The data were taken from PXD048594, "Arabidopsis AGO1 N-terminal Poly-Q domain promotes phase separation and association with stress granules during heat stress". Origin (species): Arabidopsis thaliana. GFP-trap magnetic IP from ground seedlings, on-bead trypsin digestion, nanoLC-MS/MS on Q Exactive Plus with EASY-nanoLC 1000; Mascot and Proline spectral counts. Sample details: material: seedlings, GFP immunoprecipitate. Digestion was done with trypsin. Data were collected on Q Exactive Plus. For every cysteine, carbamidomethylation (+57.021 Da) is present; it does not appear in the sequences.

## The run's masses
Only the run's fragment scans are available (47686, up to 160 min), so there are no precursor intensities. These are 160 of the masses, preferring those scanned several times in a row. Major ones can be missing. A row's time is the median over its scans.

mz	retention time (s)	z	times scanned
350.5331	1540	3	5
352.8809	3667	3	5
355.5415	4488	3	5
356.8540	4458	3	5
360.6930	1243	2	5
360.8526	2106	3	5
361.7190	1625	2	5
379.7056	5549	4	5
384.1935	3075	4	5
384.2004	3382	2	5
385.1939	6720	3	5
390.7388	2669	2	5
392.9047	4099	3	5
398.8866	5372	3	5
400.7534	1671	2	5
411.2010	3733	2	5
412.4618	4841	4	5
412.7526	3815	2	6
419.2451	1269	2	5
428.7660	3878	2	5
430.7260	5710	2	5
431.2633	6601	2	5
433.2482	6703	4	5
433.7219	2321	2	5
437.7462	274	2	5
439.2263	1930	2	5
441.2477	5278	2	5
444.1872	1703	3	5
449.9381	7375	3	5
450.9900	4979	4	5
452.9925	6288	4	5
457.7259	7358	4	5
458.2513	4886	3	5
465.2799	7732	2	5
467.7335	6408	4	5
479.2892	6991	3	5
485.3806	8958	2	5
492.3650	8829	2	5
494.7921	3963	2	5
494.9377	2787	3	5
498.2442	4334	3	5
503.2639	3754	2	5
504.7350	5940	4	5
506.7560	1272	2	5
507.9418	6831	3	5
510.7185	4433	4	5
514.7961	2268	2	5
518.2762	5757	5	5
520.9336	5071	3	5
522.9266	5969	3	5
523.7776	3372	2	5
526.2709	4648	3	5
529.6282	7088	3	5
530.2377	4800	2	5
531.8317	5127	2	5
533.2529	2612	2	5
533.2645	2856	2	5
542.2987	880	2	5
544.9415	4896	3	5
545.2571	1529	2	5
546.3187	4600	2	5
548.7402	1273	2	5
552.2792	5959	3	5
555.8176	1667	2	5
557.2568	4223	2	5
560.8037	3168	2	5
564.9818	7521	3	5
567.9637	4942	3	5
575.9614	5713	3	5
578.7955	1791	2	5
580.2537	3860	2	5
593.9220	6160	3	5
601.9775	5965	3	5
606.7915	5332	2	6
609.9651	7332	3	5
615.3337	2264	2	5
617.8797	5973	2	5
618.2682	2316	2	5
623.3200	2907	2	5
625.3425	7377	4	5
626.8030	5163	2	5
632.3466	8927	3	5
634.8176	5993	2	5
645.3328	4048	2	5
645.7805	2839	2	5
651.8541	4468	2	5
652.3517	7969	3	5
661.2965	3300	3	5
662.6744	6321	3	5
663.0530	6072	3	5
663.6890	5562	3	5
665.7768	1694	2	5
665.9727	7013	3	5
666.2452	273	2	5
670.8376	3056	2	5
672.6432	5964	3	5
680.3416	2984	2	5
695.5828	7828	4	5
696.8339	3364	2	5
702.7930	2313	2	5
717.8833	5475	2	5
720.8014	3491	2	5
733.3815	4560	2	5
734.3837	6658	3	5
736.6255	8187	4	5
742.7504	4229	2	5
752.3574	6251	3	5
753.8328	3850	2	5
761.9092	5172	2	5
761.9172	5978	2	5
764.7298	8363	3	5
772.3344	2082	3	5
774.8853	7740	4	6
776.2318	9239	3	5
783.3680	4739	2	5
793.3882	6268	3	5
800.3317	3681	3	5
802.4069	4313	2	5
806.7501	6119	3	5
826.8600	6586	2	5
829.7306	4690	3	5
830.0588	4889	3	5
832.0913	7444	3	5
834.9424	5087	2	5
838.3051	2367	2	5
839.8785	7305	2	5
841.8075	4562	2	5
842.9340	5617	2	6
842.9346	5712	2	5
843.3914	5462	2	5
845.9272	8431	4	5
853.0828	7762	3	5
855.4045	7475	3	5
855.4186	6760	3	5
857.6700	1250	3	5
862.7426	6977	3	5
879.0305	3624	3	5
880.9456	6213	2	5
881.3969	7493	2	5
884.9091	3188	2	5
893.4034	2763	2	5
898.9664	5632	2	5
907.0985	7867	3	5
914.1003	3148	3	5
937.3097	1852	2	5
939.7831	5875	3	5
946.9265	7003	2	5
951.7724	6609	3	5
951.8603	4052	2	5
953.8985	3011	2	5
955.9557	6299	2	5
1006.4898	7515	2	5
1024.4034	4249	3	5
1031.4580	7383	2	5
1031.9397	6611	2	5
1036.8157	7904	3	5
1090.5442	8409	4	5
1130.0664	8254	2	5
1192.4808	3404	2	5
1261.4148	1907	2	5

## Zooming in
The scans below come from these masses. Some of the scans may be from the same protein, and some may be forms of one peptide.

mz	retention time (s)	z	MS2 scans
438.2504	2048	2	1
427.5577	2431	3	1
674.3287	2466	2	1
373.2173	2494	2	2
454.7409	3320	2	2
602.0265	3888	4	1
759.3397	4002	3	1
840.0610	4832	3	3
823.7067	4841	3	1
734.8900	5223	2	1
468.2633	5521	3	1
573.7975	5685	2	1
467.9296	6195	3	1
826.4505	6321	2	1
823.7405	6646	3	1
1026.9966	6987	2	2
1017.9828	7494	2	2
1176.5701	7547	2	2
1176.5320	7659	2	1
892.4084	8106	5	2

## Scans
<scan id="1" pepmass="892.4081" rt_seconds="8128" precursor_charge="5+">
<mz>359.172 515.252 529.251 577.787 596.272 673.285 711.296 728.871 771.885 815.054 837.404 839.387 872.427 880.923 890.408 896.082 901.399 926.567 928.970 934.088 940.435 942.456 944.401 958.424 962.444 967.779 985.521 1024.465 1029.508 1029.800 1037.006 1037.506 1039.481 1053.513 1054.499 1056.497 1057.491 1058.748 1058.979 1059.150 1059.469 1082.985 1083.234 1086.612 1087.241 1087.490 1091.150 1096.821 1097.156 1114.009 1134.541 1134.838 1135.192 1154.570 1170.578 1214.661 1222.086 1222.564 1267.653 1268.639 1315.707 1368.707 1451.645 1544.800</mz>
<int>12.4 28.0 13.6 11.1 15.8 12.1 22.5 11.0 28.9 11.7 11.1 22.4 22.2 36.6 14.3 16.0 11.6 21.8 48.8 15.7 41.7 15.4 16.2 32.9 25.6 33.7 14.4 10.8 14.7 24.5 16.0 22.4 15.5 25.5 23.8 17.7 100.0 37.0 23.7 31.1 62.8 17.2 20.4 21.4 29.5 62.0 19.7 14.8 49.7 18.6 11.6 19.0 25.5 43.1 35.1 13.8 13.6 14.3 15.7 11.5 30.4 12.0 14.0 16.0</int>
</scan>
Best candidate: not identified

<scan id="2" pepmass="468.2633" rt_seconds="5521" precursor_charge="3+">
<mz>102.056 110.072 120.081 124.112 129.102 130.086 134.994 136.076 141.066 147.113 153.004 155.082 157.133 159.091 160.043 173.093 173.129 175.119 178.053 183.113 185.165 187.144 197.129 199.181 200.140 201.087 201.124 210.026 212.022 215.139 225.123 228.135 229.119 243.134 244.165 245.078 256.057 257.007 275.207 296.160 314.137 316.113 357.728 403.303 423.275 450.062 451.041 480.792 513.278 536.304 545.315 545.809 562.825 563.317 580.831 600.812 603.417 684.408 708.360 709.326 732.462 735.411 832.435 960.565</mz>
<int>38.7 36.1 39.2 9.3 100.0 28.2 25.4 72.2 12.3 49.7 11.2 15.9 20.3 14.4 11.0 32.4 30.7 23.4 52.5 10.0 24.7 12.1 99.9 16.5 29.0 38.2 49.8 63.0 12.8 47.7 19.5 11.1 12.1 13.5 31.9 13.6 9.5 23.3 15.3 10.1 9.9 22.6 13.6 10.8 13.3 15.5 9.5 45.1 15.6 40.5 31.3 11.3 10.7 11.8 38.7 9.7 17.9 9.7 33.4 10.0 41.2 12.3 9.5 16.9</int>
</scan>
Best candidate: ELAEDIESLKKK
Estimated confidence: secure
Fragment assignments: 102.056 = a1, 129.102 = y1-H2O, 130.086 = y1-NH3, 147.113 = y1, 215.139 = a2, 225.123 = b2-H2O, 243.134 = b2, 275.207 = y2, 296.160 = b3-H2O, 316.113 = AED internal, 357.728 = y6-H2O 2+, 403.303 = y3, 423.275 = y7 2+, 480.792 = y8 2+, 536.304 = y9-H2O 2+, 545.315 = y9 2+, 580.831 = y10 2+, 603.417 = y5, 732.462 = y6, 960.565 = y8

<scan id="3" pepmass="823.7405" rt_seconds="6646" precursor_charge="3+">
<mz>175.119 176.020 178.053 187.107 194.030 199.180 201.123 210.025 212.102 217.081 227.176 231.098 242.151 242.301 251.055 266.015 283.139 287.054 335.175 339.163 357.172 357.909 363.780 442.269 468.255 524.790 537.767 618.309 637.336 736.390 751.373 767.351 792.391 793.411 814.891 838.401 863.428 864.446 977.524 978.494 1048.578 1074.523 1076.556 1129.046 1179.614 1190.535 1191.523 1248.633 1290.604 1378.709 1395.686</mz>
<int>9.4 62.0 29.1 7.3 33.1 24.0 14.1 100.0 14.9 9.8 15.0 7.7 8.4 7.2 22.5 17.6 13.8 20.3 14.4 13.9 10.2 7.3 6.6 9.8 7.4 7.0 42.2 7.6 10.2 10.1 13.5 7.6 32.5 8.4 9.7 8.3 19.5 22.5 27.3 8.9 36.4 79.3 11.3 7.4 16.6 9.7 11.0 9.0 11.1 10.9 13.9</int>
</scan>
Best candidate: LISGEHVGALAMSEPNAGSDVVGMK
Estimated confidence: secure
Fragment assignments: 199.180 = a2, 201.123 = IS internal, 212.102 = PN internal, 217.081 = SE internal, 227.176 = b2, 242.151 = GAL internal, 283.139 = PNA internal, 335.175 = y3, 524.790 = b11 2+, 537.767 = y11 2+, 637.336 = b6, 736.390 = b7, 792.391 = y8, 793.411 = b8, 863.428 = y9, 864.446 = b9, 977.524 = b10, 1048.578 = b11, 1074.523 = y11, 1179.614 = b12, 1248.633 = b13-H2O, 1290.604 = y13, 1395.686 = b14

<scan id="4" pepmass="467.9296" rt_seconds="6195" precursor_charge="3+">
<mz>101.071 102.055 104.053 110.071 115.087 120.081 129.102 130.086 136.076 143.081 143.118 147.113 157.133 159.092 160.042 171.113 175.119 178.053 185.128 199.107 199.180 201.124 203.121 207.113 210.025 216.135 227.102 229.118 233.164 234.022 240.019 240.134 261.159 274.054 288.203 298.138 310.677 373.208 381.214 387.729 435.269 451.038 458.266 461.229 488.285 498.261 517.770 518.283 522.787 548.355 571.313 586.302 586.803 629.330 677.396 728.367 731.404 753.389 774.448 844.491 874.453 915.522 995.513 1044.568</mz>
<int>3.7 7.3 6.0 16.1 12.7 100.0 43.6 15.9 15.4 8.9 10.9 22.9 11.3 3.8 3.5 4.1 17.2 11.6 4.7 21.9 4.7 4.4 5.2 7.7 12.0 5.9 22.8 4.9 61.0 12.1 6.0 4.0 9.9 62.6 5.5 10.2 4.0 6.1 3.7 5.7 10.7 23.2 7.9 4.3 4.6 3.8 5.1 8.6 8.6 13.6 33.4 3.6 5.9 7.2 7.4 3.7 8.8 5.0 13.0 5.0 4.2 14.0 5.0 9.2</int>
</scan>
Best candidate: FIPEAIGREIEK
Estimated confidence: secure
Fragment assignments: 102.055 = Imm-E, 120.081 = Imm-F, 129.102 = y1-H2O, 130.086 = y1-NH3, 147.113 = y1, 233.164 = a2, 261.159 = b2, 298.138 = PEA internal, 381.214 = y10 3+, 458.266 = y8 2+, 518.283 = y4, 522.787 = y9 2+, 571.313 = y10 2+, 731.404 = y6, 844.491 = y7, 915.522 = y8, 1044.568 = y9

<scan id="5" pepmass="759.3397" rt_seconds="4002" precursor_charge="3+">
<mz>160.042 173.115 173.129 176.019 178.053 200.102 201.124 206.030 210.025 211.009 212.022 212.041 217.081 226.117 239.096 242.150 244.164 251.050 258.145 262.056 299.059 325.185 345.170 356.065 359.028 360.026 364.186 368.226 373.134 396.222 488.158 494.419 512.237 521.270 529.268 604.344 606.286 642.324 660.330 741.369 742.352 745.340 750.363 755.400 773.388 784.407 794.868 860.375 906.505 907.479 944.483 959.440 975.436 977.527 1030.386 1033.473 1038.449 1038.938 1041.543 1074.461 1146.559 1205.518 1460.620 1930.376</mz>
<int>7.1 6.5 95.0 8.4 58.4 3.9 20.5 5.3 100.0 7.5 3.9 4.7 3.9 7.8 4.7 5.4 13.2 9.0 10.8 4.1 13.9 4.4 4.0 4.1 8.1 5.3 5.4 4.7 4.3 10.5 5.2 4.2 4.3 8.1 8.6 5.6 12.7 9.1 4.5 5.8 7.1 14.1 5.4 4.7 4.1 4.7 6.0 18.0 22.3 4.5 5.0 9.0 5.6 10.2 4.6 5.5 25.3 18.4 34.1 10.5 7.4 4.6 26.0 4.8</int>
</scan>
Best candidate: SIGAEDDKPSAMDVDSENGNPK
Estimated confidence: secure
Fragment assignments: 173.129 = a2, 201.124 = b2, 242.150 = IGA internal, 244.164 = y2, 258.145 = b3, 373.134 = GAED internal, 512.237 = y5-NH3, 529.268 = y5, 745.340 = y7, 794.868 = y15 2+, 860.375 = y8, 959.440 = y9, 1038.449 = y20 2+, 1074.461 = y10, 1205.518 = y11, 1460.620 = y14

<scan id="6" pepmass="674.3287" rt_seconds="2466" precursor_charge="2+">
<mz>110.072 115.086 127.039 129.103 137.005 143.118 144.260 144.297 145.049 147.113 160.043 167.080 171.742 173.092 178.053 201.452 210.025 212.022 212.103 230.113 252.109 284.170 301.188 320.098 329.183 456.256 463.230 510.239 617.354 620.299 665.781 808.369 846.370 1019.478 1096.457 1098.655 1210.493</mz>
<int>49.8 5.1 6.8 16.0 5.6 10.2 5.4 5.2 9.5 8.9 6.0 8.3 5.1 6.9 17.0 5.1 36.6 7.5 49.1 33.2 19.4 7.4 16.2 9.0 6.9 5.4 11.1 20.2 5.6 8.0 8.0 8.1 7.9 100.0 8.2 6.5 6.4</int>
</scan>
Best candidate: ASAVPNSTGSDSVR
Estimated confidence: probable
Fragment assignments: 212.103 = b3-H2O, 230.113 = b3, 301.188 = a4, 329.183 = b4, 510.239 = y10 2+, 620.299 = y6, 808.369 = y8, 1019.478 = y10

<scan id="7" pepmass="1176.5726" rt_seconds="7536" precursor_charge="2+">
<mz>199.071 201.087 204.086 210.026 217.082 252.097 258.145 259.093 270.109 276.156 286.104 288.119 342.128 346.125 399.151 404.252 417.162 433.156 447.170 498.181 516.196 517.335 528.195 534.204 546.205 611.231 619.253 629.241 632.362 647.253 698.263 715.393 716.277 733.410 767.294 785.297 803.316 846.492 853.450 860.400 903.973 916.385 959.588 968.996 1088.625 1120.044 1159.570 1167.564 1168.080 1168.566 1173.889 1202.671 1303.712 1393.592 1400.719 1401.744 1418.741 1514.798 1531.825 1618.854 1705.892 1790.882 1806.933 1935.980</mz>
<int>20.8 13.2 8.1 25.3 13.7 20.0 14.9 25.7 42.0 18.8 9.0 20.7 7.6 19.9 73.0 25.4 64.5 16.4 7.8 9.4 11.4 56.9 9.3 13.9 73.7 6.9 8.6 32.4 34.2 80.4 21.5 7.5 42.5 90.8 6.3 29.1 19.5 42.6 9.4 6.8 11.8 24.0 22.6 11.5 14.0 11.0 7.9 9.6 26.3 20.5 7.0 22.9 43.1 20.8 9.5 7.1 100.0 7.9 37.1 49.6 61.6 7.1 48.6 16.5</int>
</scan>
Best candidate: [+42.0106]-ASSEETSSIDTNELITDLKEK
Estimated confidence: probable
Fragment assignments: 199.071 = SE-H2O internal, 201.087 = b2, 217.082 = SE internal, 258.145 = y2-H2O, 259.093 = EE internal, 270.109 = b3-H2O, 276.156 = y2, 288.119 = b3, 346.125 = SEE internal, 399.151 = b4-H2O, 404.252 = y3, 417.162 = b4, 433.156 = SSEE internal, 447.170 = SEET internal, 517.335 = y4, 528.195 = b5-H2O, 546.205 = b5, 629.241 = b6-H2O, 632.362 = y5, 647.253 = b6, 715.393 = y6-H2O, 716.277 = b7-H2O, 733.410 = y6, 846.492 = y7, 853.450 = y15 2+, 903.973 = y16 2+, 916.385 = b9-H2O, 959.588 = y8, 1088.625 = y9, 1120.044 = y20 2+, 1167.564 = precursor-H2O 2+, 1202.671 = y10, 1303.712 = y11, 1400.719 = y12-H2O, 1418.741 = y12, 1514.798 = y13-NH3, 1531.825 = y13, 1618.854 = y14, 1705.892 = y15, 1806.933 = y16, 1935.980 = y17

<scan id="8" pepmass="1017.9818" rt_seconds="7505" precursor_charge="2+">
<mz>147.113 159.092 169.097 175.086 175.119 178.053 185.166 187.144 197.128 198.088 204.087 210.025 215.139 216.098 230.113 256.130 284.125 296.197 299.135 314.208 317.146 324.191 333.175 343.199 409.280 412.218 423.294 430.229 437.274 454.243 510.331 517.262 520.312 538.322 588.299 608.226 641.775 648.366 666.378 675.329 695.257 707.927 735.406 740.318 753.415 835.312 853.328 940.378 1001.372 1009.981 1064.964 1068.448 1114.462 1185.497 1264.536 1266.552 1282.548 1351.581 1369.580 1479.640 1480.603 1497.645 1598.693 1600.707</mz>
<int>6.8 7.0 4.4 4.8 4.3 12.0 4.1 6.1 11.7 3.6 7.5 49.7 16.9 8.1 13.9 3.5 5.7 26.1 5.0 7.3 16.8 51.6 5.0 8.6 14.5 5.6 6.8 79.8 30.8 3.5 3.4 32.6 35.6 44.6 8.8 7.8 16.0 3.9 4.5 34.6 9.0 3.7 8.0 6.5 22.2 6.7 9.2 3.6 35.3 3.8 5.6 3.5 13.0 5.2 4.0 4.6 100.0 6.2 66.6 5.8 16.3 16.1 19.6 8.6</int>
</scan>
Best candidate: no peptide assigned

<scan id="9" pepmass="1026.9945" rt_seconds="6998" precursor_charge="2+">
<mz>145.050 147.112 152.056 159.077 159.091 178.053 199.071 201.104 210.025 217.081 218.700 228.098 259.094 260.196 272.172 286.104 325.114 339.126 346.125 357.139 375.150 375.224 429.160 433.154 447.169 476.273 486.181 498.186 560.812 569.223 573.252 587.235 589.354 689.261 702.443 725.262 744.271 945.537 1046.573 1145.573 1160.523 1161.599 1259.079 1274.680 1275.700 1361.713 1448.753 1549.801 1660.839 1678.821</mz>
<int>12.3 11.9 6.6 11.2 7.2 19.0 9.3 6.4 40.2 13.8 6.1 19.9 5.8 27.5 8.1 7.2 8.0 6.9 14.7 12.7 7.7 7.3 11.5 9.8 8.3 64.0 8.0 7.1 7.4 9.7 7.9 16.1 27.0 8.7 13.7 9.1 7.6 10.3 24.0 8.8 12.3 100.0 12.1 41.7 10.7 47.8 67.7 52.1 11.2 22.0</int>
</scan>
Best candidate: ASSEETSSIDTNELITDLK
Estimated confidence: secure
Fragment assignments: 147.112 = y1, 159.077 = b2, 199.071 = SE-H2O internal, 217.081 = SE internal, 228.098 = b3-H2O, 259.094 = EE internal, 260.196 = y2, 346.125 = SEE internal, 357.139 = b4-H2O, 375.150 = b4, 375.224 = y3, 433.154 = SSEE internal, 447.169 = SEET internal, 476.273 = y4, 486.181 = b5-H2O, 587.235 = b6-H2O, 589.354 = y5, 702.443 = y6, 945.537 = y8, 1046.573 = y9, 1161.599 = y10, 1274.680 = y11, 1361.713 = y12, 1448.753 = y13, 1549.801 = y14, 1660.839 = y15-H2O, 1678.821 = y15

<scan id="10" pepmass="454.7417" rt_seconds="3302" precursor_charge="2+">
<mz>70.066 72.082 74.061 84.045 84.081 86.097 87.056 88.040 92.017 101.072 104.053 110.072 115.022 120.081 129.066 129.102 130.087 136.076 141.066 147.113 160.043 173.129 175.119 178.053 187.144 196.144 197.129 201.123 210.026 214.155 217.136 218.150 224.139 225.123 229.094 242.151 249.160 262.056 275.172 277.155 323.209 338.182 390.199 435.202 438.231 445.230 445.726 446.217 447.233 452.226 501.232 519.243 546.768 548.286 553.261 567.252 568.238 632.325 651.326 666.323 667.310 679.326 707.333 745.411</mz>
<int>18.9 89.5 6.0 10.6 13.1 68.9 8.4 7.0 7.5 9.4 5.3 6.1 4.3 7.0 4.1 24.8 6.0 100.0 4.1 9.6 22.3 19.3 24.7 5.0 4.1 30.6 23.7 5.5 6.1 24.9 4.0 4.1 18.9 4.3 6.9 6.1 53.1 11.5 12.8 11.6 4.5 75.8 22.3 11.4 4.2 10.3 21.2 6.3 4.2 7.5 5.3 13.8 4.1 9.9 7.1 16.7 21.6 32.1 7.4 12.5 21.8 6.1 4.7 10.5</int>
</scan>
Best candidate: no peptide assigned

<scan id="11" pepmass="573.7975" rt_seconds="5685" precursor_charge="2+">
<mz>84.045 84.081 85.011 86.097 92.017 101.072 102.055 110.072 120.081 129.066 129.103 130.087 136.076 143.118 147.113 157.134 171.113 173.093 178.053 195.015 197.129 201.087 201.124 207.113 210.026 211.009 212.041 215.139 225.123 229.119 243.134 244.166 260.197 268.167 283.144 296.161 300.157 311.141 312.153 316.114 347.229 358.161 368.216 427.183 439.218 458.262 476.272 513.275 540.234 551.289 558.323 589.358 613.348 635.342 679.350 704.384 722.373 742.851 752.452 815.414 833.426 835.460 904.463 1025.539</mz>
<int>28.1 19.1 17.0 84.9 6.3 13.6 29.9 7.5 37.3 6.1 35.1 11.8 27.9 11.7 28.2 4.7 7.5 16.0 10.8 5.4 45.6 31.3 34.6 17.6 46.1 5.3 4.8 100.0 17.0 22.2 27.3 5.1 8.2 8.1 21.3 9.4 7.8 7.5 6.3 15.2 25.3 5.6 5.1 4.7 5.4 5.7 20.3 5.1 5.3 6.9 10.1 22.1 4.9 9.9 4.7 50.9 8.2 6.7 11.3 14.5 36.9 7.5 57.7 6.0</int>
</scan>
Relative to scan 2, the neutral mass is about 256.19 Da lighter. Recurring here: that scan's b2 and y1. Shifted by that mass: that scan's y5 to 347.229 (y3 here), y6 to 476.272 (y4 here), y8 to 704.384 (y6 here).
Best candidate: ELAEDIESLK
Estimated confidence: secure
Fragment assignments: 84.045 = Imm-E-H2O, 84.081 = Imm-K-NH3, 86.097 = Imm-L/I, 102.055 = a1, 129.103 = y1-H2O, 130.087 = y1-NH3, 147.113 = y1, 173.093 = AE-CO internal, 201.087 = AE internal, 201.124 = SL internal, 215.139 = a2, 225.123 = b2-H2O, 229.119 = DI internal, 243.134 = b2, 260.197 = y2, 296.161 = b3-H2O, 316.114 = AED internal, 347.229 = y3, 358.161 = EDI internal, 458.262 = y4-H2O, 476.272 = y4, 540.234 = b5-H2O, 589.358 = y5, 704.384 = y6, 815.414 = y7-H2O, 833.426 = y7, 904.463 = y8

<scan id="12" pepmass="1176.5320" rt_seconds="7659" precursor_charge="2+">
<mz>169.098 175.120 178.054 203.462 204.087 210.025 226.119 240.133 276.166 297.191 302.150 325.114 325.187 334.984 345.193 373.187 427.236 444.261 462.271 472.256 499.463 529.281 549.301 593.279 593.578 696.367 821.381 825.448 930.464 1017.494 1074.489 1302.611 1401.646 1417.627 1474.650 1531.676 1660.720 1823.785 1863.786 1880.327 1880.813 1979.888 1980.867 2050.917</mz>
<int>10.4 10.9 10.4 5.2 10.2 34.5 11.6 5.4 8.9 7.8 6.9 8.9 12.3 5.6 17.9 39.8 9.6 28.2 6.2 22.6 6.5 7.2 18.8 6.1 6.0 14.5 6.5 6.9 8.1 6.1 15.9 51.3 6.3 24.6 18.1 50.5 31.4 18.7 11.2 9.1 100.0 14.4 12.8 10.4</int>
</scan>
Best candidate: FGPAVGYEGGN[+0.9840]GGGNSSFFSSVTR
Estimated confidence: secure
Fragment assignments: 169.098 = PA internal, 175.120 = y1, 226.119 = GPA internal, 276.166 = y2, 302.150 = b3, 325.187 = GPAV internal, 345.193 = a4, 373.187 = b4, 444.261 = y4-H2O, 462.271 = y4, 472.256 = b5, 529.281 = b6, 549.301 = y5, 696.367 = y6, 821.381 = b8, 930.464 = y8, 1017.494 = y9, 1074.489 = y22 2+, 1302.611 = y13, 1417.627 = y14, 1474.650 = y15, 1531.676 = y16, 1660.720 = y17, 1823.785 = y18, 1863.786 = y19-NH3, 1880.813 = y19, 1979.888 = y20, 2050.917 = y21

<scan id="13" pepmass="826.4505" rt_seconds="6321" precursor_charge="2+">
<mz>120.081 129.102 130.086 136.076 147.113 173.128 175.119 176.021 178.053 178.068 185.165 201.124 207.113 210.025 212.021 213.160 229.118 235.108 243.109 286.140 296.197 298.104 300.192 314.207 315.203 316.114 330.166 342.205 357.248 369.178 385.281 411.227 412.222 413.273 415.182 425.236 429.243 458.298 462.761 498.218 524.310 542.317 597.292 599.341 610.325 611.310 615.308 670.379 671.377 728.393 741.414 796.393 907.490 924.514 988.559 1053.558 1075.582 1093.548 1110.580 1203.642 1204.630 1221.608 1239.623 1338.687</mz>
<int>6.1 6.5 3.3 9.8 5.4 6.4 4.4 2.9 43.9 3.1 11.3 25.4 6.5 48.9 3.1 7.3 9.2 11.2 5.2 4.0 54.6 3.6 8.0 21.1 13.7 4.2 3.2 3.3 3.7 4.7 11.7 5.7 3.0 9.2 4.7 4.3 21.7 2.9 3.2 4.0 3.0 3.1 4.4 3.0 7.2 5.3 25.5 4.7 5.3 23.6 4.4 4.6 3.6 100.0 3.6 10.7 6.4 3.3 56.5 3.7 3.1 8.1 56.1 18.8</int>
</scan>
Best candidate: LSLVEGEPVLGENPAK
Estimated confidence: secure
Fragment assignments: 129.102 = y1-H2O, 130.086 = y1-NH3, 147.113 = y1, 173.128 = a2, 185.165 = LV-CO internal, 201.124 = b2, 213.160 = LV internal, 229.118 = VE internal, 286.140 = VEG internal, 296.197 = b3-H2O, 298.104 = EGE-H2O internal, 300.192 = SLV internal, 314.207 = b3, 315.203 = y3, 316.114 = EGE internal, 342.205 = LVE internal, 385.281 = a4, 412.222 = y4-NH3, 413.273 = b4, 415.182 = VEGE internal, 429.243 = y4, 462.761 = y9 2+, 524.310 = b5-H2O, 542.317 = b5, 599.341 = b6, 611.310 = y12-H2O 2+, 615.308 = y6, 907.490 = y9-NH3, 1053.558 = y10, 1093.548 = y11-NH3, 1110.580 = y11, 1221.608 = y12-H2O, 1239.623 = y12, 1338.687 = y13

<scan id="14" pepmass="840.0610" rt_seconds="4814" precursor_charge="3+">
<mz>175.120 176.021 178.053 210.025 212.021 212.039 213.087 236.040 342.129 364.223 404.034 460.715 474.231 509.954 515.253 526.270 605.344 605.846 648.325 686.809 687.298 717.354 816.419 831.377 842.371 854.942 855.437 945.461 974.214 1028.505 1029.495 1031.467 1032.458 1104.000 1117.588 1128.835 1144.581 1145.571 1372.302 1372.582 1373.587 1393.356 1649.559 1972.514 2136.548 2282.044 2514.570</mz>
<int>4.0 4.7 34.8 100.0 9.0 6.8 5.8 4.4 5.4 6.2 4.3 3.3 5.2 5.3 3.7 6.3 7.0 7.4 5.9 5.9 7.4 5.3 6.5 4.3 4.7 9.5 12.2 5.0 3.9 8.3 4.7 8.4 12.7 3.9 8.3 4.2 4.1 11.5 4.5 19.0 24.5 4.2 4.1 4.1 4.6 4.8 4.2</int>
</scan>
Best candidate: no confident match

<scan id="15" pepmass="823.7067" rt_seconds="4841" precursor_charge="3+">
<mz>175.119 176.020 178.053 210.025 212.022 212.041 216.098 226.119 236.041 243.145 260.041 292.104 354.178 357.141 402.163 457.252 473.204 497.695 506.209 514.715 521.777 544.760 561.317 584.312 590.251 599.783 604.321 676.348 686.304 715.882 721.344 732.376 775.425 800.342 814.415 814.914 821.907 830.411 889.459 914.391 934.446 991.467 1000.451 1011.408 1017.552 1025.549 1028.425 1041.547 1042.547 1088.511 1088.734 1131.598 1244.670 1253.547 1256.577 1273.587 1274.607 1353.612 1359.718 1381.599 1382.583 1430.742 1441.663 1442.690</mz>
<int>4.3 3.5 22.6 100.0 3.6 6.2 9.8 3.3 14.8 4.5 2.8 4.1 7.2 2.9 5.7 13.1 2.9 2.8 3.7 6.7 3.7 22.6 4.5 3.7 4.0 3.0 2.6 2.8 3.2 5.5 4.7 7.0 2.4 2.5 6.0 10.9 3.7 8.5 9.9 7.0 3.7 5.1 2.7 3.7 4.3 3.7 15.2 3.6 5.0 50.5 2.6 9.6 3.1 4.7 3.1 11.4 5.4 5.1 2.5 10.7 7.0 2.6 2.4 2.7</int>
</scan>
Best candidate: NRDWNNNNPAGQPGSDQFPQGR
Estimated confidence: secure
Fragment assignments: 175.119 = y1, 226.119 = PAG internal, 354.178 = PAGQ internal, 357.141 = PGSD internal, 457.252 = y4, 506.209 = b8-NH3 2+, 514.715 = b8 2+, 544.760 = y10 2+, 590.251 = b10-NH3 2+, 599.783 = y11-H2O 2+, 604.321 = y5, 686.304 = b5, 721.344 = y14 2+, 732.376 = y6, 800.342 = b6, 914.391 = b7, 934.446 = y8, 991.467 = y9, 1011.408 = b8-NH3, 1028.425 = b8, 1088.511 = y10, 1253.547 = b11, 1256.577 = y12-NH3, 1273.587 = y12, 1353.612 = a12, 1381.599 = b12, 1441.663 = y14

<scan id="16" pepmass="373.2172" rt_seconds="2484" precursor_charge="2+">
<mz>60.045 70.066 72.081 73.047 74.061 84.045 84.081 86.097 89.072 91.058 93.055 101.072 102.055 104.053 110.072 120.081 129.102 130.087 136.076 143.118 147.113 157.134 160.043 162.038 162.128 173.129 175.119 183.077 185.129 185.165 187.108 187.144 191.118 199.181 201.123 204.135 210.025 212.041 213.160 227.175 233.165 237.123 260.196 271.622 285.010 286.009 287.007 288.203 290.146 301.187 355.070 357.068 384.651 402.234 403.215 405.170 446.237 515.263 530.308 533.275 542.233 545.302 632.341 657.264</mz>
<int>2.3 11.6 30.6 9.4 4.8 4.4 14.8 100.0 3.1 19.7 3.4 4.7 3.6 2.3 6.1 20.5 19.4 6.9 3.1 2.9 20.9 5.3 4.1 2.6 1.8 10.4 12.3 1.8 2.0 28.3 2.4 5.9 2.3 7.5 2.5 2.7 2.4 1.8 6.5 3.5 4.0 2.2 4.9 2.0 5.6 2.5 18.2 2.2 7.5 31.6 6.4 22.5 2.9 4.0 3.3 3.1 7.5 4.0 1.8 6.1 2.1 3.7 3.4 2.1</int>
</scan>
Best candidate: LVMTPGK
Estimated confidence: secure
Fragment assignments: 70.066 = Imm-P, 72.081 = Imm-V, 74.061 = Imm-T, 84.081 = Imm-K-NH3, 86.097 = Imm-L/I, 104.053 = Imm-M, 129.102 = y1-H2O, 130.087 = y1-NH3, 147.113 = y1, 185.165 = a2, 187.108 = y2-NH3, 204.135 = y2, 213.160 = b2, 301.187 = y3, 402.234 = y4, 515.263 = y5-H2O, 533.275 = y5, 632.341 = y6

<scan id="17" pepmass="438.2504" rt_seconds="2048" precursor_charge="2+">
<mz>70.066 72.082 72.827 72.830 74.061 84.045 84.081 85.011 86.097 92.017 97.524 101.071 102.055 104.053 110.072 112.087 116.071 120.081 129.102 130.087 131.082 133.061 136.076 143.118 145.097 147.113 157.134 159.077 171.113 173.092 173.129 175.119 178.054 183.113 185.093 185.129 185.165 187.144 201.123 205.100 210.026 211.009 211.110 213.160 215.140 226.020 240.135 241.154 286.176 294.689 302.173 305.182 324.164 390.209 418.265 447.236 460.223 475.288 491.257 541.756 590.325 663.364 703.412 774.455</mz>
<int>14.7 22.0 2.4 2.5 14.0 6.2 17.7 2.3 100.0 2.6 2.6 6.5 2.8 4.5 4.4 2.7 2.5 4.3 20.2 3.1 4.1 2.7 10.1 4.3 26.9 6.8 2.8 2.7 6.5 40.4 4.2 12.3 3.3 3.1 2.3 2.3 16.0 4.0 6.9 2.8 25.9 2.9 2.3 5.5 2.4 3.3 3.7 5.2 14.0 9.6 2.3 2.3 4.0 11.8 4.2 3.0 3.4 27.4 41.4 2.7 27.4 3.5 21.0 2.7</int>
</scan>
Best candidate: TALVTGGTR
Estimated confidence: secure
Fragment assignments: 72.082 = Imm-V, 74.061 = a1, 86.097 = Imm-L/I, 112.087 = Imm-R-NH3, 131.082 = TG-CO internal, 145.097 = a2, 157.134 = AL-CO internal, 159.077 = TG internal, 173.092 = b2, 173.129 = VT-CO internal, 175.119 = y1, 183.113 = VT-H2O internal, 185.129 = AL internal, 185.165 = LV-CO internal, 201.123 = VT internal, 213.160 = LV internal, 286.176 = b3, 390.209 = y4, 491.257 = y5, 590.325 = y6, 703.412 = y7, 774.455 = y8

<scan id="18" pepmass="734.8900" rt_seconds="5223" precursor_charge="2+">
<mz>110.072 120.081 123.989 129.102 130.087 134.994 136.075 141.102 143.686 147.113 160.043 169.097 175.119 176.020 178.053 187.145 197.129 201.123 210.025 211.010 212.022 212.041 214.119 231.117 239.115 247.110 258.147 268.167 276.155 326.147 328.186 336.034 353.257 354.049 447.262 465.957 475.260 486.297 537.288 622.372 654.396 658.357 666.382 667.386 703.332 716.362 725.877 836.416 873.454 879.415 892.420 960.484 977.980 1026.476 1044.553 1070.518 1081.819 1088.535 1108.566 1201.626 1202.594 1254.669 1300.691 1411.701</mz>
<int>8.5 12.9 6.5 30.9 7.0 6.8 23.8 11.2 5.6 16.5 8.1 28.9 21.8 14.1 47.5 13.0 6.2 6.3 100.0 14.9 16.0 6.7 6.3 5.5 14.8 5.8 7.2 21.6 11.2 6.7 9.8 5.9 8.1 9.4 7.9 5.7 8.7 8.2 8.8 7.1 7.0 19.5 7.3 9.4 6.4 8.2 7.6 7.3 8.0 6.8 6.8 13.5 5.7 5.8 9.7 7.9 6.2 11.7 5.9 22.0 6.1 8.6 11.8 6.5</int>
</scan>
Best candidate: APVLQSSQPWVEK
Estimated confidence: secure
Fragment assignments: 129.102 = y1-H2O, 130.087 = y1-NH3, 141.102 = a2, 147.113 = y1, 169.097 = b2, 258.147 = y2-H2O, 268.167 = b3, 276.155 = y2, 658.357 = y5, 873.454 = y7, 960.484 = y8, 1070.518 = y9-H2O, 1088.535 = y9, 1201.626 = y10, 1300.691 = y11

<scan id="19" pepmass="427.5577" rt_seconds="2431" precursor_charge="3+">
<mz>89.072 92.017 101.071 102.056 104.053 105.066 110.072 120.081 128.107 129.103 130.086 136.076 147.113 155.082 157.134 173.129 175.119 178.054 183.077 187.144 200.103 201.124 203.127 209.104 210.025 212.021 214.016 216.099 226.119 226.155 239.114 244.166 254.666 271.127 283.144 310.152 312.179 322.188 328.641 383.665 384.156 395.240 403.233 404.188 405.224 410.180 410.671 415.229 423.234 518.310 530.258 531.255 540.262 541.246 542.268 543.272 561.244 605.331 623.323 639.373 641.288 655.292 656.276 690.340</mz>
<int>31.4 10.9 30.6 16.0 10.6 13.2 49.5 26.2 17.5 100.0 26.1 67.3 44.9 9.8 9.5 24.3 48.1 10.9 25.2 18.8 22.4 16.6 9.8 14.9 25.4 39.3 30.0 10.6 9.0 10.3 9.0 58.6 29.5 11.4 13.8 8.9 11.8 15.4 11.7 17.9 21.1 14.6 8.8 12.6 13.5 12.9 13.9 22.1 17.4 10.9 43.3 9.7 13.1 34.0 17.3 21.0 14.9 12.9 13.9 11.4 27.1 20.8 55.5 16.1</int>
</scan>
Best candidate: LAHTLSQDGNPK
Estimated confidence: secure
Fragment assignments: 101.071 = Imm-Q, 110.072 = Imm-H, 129.103 = y1-H2O, 130.086 = y1-NH3, 147.113 = y1, 157.134 = a2, 226.155 = y2-H2O, 244.166 = y2, 310.152 = AHT internal, 312.179 = b6 2+, 322.188 = b3, 395.240 = a4, 405.224 = b4-H2O, 415.229 = y4, 423.234 = b4, 518.310 = b5-H2O, 530.258 = y5, 540.262 = y10-NH3 2+, 641.288 = y6-NH3

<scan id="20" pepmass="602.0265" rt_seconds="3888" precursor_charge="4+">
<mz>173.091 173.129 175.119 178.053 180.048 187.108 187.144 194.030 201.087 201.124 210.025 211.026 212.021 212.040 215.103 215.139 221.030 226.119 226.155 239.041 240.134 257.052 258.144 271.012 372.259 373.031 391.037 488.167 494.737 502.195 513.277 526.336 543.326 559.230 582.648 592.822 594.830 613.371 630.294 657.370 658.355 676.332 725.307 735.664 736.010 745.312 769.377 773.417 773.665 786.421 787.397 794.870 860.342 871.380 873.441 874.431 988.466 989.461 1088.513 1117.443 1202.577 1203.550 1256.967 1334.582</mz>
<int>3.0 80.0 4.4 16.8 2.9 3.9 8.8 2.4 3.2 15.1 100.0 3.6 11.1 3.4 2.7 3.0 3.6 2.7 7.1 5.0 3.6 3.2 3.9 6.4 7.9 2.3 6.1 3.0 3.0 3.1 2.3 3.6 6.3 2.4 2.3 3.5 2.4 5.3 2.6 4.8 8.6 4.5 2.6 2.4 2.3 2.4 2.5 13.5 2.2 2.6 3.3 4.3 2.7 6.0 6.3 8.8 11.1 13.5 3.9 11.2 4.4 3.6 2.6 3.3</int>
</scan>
Against scan 5, the neutral mass is about 129.08 Da heavier. Recurring here: scan 5's b2 and b3. Moved by the same mass: that scan's y5 to 658.355 (y6 here), y7 to 874.431 (y8 here), y8 to 989.461 (y9 here), y9 to 1088.513 (y10 here), y10 to 1203.550 (y11 here).
Best candidate: SIGAEDDKPSAMDVDSEN[+0.9840]GNPKK
Estimated confidence: favoured
Could also be: SIGAEDDKPSAMDVDSENGNPKK selected as M+1, outside chance
Either deamidation, or the instrument picked a heavier isotope.
Fragment assignments (best match): 173.129 = a2, 201.124 = b2, 240.134 = b3-H2O, 258.144 = b3, 372.259 = y3, 502.195 = PSAMD internal, 543.326 = y5, 658.355 = y6, 735.664 = y21 3+, 769.377 = y7-H2O, 787.397 = y7, 874.431 = y8, 989.461 = y9, 1088.513 = y10, 1203.550 = y11, 1334.582 = y12

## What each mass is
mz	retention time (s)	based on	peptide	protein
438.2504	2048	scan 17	TALVTGGTR	At5g06060
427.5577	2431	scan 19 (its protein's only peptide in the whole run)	LAHTLSQDGNPK	PEX5 (rests on one peptide)
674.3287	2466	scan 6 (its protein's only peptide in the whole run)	ASAVPNSTGSDSVR	ATL6 (rests on one peptide)
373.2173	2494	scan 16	LVMTPGK	P5CSA
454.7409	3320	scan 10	no label	-
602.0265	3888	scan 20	SIGAEDDKPSAMDVDSEN[+0.9840]GNPKK (uncertain)	ABH1
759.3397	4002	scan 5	SIGAEDDKPSAMDVDSENGNPK	ABH1
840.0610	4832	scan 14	no label	-
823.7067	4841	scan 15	NRDWNNNNPAGQPGSDQFPQGR	MORF1 (A0A178V370)
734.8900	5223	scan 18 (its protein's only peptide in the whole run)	APVLQSSQPWVEK	RFC4 (rests on one peptide)
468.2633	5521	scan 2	ELAEDIESLKKK	CURT1A
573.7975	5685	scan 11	ELAEDIESLK	CURT1A
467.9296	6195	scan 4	FIPEAIGREIEK	RPS3AB (or a close relative)
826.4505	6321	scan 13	LSLVEGEPVLGENPAK	ABH1
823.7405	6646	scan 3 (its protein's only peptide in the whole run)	LISGEHVGALAMSEPNAGSDVVGMK	IVD (rests on one peptide)
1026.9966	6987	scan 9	ASSEETSSIDTNELITDLK	CURT1A
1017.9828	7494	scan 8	no label	-
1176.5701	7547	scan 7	[+42.0106]-ASSEETSSIDTNELITDLKEK	CURT1A
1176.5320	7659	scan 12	FGPAVGYEGGN[+0.9840]GGGNSSFFSSVTR	RRM domain-containing protein (A0A5S9XA36)
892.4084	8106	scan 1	no label	-

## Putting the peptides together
- Scans 2, 7, 9 and 11: 4 peptides of Protein CURVATURE THYLAKOID 1A, chloroplastic (CURT1A, O04616). These scans cover residues 63-83 and 148-159 of its 164 residues.
- Scans 5, 13 and 20: 3 peptides of Nuclear cap-binding protein subunit 1 (ABH1, Q9SIU2). These scans cover residues 679-694 and 763-785 of its 848 residues.